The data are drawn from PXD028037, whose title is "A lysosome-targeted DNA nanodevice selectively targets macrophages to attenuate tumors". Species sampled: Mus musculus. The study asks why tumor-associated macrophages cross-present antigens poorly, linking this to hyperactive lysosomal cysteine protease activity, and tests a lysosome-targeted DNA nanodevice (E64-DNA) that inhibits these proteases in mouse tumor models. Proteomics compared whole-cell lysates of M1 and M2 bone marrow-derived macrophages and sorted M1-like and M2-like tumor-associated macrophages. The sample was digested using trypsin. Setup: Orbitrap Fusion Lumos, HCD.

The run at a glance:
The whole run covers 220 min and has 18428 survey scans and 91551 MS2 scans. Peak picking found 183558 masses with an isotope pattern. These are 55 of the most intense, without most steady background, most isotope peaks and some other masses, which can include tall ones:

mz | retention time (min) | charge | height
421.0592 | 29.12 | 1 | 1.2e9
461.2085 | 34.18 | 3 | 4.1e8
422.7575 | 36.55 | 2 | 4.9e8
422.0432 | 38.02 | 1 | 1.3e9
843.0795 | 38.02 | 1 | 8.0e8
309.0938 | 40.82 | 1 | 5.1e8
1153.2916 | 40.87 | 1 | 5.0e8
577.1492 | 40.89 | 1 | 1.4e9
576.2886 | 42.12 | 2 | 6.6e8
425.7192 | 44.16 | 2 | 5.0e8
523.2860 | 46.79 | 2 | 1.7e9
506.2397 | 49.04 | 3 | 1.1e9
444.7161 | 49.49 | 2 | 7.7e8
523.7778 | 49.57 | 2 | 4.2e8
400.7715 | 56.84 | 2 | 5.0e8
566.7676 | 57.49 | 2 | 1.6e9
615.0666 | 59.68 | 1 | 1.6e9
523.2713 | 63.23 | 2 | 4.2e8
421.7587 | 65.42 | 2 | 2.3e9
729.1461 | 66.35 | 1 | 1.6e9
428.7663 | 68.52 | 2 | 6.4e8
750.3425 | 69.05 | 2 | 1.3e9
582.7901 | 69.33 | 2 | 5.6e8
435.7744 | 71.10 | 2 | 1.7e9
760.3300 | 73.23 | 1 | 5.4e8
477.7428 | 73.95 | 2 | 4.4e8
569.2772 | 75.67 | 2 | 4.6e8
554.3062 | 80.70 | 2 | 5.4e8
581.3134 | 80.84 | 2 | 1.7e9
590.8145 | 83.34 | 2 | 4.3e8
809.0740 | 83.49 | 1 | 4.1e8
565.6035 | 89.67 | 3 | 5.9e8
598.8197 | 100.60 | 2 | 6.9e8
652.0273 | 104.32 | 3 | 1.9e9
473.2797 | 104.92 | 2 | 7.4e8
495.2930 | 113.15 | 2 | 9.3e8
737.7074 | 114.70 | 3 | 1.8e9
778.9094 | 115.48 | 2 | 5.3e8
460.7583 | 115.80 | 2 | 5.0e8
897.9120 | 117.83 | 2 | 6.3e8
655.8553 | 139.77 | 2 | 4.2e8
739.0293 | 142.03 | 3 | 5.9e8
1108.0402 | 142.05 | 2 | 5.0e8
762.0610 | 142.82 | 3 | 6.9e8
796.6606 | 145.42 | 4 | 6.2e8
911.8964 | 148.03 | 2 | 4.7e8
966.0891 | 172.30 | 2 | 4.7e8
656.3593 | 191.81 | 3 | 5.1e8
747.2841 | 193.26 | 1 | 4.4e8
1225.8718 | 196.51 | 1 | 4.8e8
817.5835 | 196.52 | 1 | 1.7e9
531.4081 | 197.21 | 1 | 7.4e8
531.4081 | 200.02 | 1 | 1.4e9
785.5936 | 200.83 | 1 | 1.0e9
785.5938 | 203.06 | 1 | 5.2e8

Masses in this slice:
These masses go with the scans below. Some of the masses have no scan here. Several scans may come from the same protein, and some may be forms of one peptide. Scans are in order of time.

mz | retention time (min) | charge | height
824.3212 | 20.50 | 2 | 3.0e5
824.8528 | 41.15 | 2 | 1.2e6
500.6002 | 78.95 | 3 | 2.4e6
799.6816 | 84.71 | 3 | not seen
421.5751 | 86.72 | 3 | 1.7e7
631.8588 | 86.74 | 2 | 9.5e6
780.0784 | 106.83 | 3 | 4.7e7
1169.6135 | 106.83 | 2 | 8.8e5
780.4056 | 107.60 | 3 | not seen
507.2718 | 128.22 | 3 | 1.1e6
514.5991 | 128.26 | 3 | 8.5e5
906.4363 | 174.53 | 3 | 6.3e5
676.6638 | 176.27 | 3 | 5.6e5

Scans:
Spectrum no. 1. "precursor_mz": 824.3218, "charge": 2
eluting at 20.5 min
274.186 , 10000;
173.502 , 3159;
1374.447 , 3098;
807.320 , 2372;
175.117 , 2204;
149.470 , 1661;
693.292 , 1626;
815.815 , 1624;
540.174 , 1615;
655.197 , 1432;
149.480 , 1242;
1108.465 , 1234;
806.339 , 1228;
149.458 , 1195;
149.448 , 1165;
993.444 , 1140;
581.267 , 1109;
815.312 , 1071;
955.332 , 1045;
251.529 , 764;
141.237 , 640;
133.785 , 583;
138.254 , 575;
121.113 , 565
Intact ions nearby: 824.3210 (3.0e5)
Best candidate: IEC[Carbamidomethyl]DDKGDGSC[Carbamidomethyl]DVR plus a sodium ion in place of a proton (+21.982 Da), site not determined (40%)
Source protein: Filamin-A (Flna, Q8BTM8) (or a close relative), if the peptide is right
Matched peaks:
175.117 y(1)
274.186 y(2)
540.174 b(4)
655.197 b(5)
693.292 y(6)
815.312 precursor-H2O 2+
815.815 precursor-NH3 2+
955.332 b(8)
993.444 y(9)
1108.465 y(10)
1374.447 b(12)

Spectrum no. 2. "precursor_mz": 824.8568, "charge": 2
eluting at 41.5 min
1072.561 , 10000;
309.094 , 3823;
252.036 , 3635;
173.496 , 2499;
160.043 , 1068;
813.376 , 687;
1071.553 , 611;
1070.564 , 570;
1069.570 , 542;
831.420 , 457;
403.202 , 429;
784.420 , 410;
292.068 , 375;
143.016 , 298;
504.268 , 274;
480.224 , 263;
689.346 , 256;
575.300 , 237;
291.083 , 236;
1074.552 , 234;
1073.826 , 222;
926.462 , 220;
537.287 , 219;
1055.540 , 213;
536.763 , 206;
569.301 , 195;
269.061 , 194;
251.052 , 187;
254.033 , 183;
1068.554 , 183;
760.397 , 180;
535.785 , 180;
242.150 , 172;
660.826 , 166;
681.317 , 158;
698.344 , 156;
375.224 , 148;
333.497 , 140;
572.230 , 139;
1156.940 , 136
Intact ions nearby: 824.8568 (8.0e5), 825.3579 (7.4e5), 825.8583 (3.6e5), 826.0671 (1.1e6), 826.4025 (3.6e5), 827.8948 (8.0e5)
Best candidate: DAGEGDDSMRMSHLK (40%)
Source protein: a variant or close relative of Filamin-A (Flna, Q8BTM8), if the peptide is right
Matched peaks: nothing assigned

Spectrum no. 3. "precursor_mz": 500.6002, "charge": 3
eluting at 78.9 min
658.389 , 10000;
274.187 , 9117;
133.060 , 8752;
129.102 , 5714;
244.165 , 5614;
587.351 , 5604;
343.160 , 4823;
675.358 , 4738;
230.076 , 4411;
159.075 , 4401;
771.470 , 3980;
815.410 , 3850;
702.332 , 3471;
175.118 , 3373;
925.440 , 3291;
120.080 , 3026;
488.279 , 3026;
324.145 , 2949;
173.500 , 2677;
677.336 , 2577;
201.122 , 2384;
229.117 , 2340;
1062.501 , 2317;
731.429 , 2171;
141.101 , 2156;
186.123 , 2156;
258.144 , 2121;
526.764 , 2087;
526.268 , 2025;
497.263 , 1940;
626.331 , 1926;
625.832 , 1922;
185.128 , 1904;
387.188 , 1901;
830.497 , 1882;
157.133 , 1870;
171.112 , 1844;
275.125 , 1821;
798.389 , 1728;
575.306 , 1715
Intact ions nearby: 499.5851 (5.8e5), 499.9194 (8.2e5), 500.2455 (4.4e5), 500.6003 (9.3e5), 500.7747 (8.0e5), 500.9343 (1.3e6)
Best candidate: TGVELGKPTHFTVN (85%)
Source protein: Filamin-A (Flna, Q8BTM8)
Matched peaks:
120.080 Imm-F
133.060 y(1)
159.075 b(2)
258.144 b(3)
387.188 b(4)
575.306 b(11)-H2O 2+
625.832 b(12)-H2O 2+
626.331 b(12)-NH3 2+
675.358 b(13)-H2O 2+
798.389 y(7)-NH3
815.410 y(7)

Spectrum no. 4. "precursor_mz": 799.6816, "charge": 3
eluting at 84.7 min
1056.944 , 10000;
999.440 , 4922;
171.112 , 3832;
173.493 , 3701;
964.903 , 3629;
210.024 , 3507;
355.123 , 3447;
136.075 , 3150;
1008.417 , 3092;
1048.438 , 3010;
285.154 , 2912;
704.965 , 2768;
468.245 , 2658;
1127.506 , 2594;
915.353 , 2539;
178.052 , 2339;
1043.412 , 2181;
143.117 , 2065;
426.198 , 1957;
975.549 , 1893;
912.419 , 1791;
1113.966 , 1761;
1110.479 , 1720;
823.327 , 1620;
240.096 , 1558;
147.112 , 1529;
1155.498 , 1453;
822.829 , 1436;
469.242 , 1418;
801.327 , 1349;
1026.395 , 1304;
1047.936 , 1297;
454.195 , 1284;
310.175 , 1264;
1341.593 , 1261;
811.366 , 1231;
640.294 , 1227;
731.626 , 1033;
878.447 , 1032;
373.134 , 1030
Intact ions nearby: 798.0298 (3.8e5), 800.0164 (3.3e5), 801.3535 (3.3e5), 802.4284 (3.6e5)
Best candidate: VANPSGNLTDTYVQDC[Carbamidomethyl]GDGTYK + a sodium ion in place of a proton (+21.982 Da) (site open) (90%)
Source protein: Filamin-A (Flna, Q8BTM8)
Matched peaks:
136.075 Imm-Y
143.117 a(2)
147.112 y(1)
171.112 b(2)
285.154 b(3)
310.175 y(2)
468.245 y(4)
469.242 b(5)
704.965 y(19) 3+
822.829 y(14) 2+
823.327 y(14) 2+ iso1
915.353 y(8)
964.903 y(17) 2+
1008.417 y(18) 2+
1026.395 y(9)-NH3
1043.412 y(9)
1047.936 y(19)-H2O 2+
1048.438 y(19)-NH3 2+
1056.944 y(19) 2+
1113.966 y(20) 2+

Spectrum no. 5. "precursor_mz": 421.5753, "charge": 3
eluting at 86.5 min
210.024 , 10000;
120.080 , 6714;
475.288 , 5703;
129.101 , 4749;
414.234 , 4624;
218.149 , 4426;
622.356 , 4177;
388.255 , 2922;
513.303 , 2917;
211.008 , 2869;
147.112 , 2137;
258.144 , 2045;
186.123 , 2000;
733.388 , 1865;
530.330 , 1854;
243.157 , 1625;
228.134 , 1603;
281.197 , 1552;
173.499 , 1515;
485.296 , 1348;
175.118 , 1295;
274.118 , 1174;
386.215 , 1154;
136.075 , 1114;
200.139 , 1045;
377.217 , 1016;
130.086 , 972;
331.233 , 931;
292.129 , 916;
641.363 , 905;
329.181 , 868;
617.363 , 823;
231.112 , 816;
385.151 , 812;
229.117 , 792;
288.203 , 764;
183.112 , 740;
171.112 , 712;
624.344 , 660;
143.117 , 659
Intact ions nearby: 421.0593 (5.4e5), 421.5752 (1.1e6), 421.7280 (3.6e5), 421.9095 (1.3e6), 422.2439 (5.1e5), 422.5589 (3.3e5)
Best candidate: GKLDVQFSGLAK (99%)
Source protein: Filamin-A (Flna, Q8BTM8)
Matched peaks:
120.080 Imm-F
129.101 y(1)-H2O
130.086 y(1)-NH3
143.117 GL-CO internal
147.112 y(1)
171.112 GL internal
186.123 b(2)
200.139 y(2)-H2O
218.149 y(2)
228.134 VQ internal
229.117 LD internal
258.144 SGL internal
274.118 FSG-H2O internal
281.197 b(3)-H2O
292.129 FSG internal
329.181 SGLA internal
331.233 y(3)
388.255 y(4)
414.234 b(4)
475.288 y(5)
513.303 b(5)
622.356 y(6)
641.363 b(6)
733.388 y(7)-NH3

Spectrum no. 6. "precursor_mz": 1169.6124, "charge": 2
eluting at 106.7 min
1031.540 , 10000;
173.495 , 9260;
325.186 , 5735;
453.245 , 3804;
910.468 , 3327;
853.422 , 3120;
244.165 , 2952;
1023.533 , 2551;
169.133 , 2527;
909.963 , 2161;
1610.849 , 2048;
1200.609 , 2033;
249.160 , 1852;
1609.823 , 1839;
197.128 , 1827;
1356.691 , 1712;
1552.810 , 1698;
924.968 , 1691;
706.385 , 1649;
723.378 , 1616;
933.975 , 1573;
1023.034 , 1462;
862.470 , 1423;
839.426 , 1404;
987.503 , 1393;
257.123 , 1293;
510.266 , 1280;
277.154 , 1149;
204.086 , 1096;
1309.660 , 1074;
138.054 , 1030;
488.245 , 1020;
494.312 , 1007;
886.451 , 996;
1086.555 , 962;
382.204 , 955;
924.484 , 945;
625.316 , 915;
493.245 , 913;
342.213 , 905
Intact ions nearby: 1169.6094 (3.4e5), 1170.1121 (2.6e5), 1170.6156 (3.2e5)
Best candidate: YIPVQQGPVGVNVTYGGDHIPK (99%)
Source protein: Filamin-A (Flna, Q8BTM8)
Matched peaks:
244.165 y(2)
249.160 a(2)
277.154 b(2)
325.186 PVQ internal
453.245 PVQQ internal
494.312 y(4)
510.266 PVQQG internal
723.378 y(7)
886.451 y(8)
924.484 y(18)-H2O 2+
924.968 y(18)-NH3 2+
1023.034 y(20)-NH3 2+
1023.533 y(20)-NH3 2+ iso1
1031.540 y(20) 2+
1086.555 y(10)
1200.609 y(11)
1356.691 y(13)
1552.810 y(15)
1609.823 y(16)

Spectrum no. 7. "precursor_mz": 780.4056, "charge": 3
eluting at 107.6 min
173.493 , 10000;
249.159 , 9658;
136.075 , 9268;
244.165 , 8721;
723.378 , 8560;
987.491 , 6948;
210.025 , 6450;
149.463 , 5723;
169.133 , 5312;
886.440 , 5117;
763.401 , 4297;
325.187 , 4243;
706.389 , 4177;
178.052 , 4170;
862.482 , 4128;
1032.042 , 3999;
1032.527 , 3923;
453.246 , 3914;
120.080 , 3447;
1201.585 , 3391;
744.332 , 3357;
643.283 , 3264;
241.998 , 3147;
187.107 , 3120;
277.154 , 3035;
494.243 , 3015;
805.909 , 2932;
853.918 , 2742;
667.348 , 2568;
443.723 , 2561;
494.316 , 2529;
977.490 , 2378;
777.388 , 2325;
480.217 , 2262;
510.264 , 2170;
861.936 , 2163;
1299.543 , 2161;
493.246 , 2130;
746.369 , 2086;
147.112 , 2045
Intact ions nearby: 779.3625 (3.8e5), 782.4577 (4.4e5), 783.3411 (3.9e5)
Relative to scan 6, the neutral mass is about 0.98 Da heavier. Recurring here: scan 6's b(2), y(2), y(4), y(7) and y(8). Moved by the same mass, divided by the ion's charge: scan 6's y(11) to 1201.585, y(20) 2+ to 1032.042.
Best candidate: YIPVQQGPVGVN[Deamidated]VTYGGDHIPK (85%)
Source protein: Filamin-A (Flna, Q8BTM8)
Matched peaks:
136.075 Imm-Y
147.112 y(1)
244.165 y(2)
249.159 a(2)
277.154 b(2)
325.187 PVQ internal
443.723 y(8) 2+
453.246 PVQQ internal
494.243 y(9) 2+
494.316 y(4)
510.264 PVQQG internal
723.378 y(7)
777.388 y(15) 2+
805.909 y(16) 2+
886.440 y(8)
987.491 y(9)
1032.042 y(20) 2+
1201.585 y(11)

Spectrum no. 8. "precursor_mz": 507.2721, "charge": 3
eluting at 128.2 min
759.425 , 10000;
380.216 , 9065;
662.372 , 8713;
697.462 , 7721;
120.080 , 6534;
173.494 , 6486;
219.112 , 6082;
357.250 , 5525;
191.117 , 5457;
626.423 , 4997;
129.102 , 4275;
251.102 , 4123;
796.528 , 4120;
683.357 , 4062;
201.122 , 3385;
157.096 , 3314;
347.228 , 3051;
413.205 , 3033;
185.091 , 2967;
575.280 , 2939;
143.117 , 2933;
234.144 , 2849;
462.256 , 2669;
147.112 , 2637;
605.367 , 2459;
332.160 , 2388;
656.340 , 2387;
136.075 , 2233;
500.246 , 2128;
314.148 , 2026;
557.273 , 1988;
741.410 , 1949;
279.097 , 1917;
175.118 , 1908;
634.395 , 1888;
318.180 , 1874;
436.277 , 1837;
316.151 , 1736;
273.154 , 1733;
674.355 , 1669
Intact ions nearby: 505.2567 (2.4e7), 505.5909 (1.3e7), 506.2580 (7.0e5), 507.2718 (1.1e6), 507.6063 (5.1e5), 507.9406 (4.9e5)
Best candidate: SPFSVGVSPSLDLSK (99%)
Source protein: Filamin-A (Flna, Q8BTM8)
Matched peaks:
120.080 Imm-F
129.102 y(1)-H2O
147.112 y(1)
157.096 a(2)
185.091 b(2)
201.122 SL internal
234.144 y(2)
314.148 b(3)-H2O
316.151 SLD internal
332.160 b(3)
347.228 y(3)
380.216 y(7) 2+
413.205 PSLD internal
462.256 y(4)
500.246 b(5)-H2O
557.273 b(6)-H2O
575.280 b(6)
656.340 b(7)-H2O
662.372 y(6)
674.355 b(7)
741.410 y(7)-H2O
759.425 y(7)
Looks chimeric with: AFVAGVLPLK [z=2] - b(2) 219.112, b(3) 318.180, y(3) 357.250, y(6) 626.423, y(7) 697.462, y(8) 796.528

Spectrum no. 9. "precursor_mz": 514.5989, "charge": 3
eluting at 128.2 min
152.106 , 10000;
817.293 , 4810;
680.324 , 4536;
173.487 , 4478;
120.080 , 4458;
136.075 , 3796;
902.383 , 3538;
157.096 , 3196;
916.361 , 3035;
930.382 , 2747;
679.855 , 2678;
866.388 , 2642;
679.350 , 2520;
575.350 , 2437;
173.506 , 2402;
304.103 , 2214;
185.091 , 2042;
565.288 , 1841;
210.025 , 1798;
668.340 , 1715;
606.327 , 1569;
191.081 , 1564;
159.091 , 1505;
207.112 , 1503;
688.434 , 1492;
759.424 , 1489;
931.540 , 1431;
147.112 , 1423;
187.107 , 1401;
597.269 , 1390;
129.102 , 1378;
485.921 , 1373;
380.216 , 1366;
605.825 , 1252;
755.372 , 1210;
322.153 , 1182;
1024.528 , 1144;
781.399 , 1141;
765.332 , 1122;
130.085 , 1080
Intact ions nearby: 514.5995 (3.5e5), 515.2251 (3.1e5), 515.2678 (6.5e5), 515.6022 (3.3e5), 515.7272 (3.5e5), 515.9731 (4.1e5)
Best candidate: no confident match

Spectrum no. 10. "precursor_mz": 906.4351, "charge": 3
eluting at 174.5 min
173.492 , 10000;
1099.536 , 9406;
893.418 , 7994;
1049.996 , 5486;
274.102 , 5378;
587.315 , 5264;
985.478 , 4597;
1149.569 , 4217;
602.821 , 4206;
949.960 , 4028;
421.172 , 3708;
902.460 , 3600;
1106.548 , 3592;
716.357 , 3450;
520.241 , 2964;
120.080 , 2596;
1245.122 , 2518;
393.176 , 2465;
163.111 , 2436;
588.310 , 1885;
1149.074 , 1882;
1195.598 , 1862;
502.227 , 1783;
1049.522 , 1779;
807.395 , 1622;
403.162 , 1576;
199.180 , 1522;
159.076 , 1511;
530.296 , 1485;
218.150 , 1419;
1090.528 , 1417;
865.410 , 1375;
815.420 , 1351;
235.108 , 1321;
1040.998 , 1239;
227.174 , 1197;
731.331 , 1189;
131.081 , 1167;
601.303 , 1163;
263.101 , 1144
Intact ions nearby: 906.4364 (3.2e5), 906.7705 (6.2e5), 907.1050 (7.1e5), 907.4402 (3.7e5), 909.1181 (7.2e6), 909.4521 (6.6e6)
Best candidate: SADFVVEAIGDDVGTLGFSVEGPSQAK with a sodium ion in place of a proton (+21.982 Da); the site is not settled (90%)
Source protein: Filamin-A (Flna, Q8BTM8)
Matched peaks:
120.080 Imm-F
131.081 a(2)
159.076 b(2)
218.150 y(2)
235.108 FS internal
263.101 DF internal
274.102 b(3)
393.176 a(4)
403.162 b(4)-H2O
421.172 b(4)
502.227 b(5)-H2O
520.241 b(5)
530.296 y(5)
587.315 y(6)
601.303 b(6)-H2O
716.357 y(7)
807.395 y(16) 2+
815.420 y(8)
893.418 y(18) 2+
902.460 y(9)
949.960 y(19) 2+
985.478 y(20) 2+
1040.998 y(21)-H2O 2+
1049.522 y(10)
1049.996 y(21) 2+
1090.528 y(22)-H2O 2+
1099.536 y(22) 2+
1106.548 y(11)
1149.074 y(23) 2+
1149.569 y(23) 2+ iso1

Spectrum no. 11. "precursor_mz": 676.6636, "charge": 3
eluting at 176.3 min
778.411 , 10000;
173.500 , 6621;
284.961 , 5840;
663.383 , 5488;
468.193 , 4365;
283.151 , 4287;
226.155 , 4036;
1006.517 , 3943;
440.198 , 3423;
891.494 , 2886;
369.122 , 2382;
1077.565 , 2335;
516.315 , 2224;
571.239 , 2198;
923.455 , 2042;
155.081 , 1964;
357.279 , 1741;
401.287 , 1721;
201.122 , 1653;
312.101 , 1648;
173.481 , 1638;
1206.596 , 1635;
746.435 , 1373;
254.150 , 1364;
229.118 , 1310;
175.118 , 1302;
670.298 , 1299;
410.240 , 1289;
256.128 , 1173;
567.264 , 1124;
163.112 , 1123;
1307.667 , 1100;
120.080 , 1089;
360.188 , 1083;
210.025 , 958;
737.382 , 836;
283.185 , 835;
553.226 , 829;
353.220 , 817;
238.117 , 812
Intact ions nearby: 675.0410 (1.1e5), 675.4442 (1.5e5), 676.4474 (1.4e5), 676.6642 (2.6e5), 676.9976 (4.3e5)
Best candidate: C[Pyro-carbamidomethyl]APGVVGPTEADIDFDIIR (70%)
Source protein: Filamin-A (Flna, Q8BTM8), if the peptide is right
Matched peaks:
120.080 Imm-F
155.081 PG internal
175.118 y(1)
201.122 DI-CO internal
229.118 DI internal
238.117 GPT-H2O internal
254.150 PGV internal
256.128 GPT internal
312.101 b(3)
353.220 PGVV internal
369.122 b(4)
401.287 y(3)
410.240 PGVVG internal
440.198 a(5)
468.193 b(5)
516.315 y(4)
567.264 b(6)
663.383 y(5)
778.411 y(6)
891.494 y(7)
1006.517 y(8)
1077.565 y(9)
1206.596 y(10)
1307.667 y(11)

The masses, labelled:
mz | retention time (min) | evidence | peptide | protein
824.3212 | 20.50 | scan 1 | IEC[Carbamidomethyl]DDKGDGSC[Carbamidomethyl]DVR + a sodium ion in place of a proton (+21.982 Da) (site open) (only a guess) | Flna (or a close relative), if the peptide is right
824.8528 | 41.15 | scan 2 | DAGEGDDSMRMSHLK (only a guess) | a variant or close relative of Flna, if the peptide is right
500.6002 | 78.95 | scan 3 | TGVELGKPTHFTVN | Flna
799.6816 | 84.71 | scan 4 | VANPSGNLTDTYVQDC[Carbamidomethyl]GDGTYK and a sodium ion in place of a proton (+21.982 Da), position not fixed by the fragments | Flna
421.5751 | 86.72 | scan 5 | GKLDVQFSGLAK | Flna
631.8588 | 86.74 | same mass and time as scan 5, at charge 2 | GKLDVQFSGLAK | Flna
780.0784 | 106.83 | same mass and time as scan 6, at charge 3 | YIPVQQGPVGVNVTYGGDHIPK | Flna
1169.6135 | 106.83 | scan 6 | YIPVQQGPVGVNVTYGGDHIPK | Flna
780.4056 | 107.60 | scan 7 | YIPVQQGPVGVN[Deamidated]VTYGGDHIPK | Flna
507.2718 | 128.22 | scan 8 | SPFSVGVSPSLDLSK | Flna
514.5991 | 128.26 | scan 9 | unknown | -
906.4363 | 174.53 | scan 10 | SADFVVEAIGDDVGTLGFSVEGPSQAK plus a sodium ion in place of a proton (+21.982 Da), site not determined | Flna
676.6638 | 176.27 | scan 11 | C[Pyro-carbamidomethyl]APGVVGPTEADIDFDIIR (uncertain) | Flna, if the peptide is right

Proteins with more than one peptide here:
- Scans 3, 4, 5, 6, 7, 8 and 10: 6 peptides of Filamin-A (Flna, Q8BTM8). These scans cover residues 594-620, 885-898, 905-916, 937-973 and 1297-1318 of its 2647 residues. Scans 1, 2 and 11 may belong here too.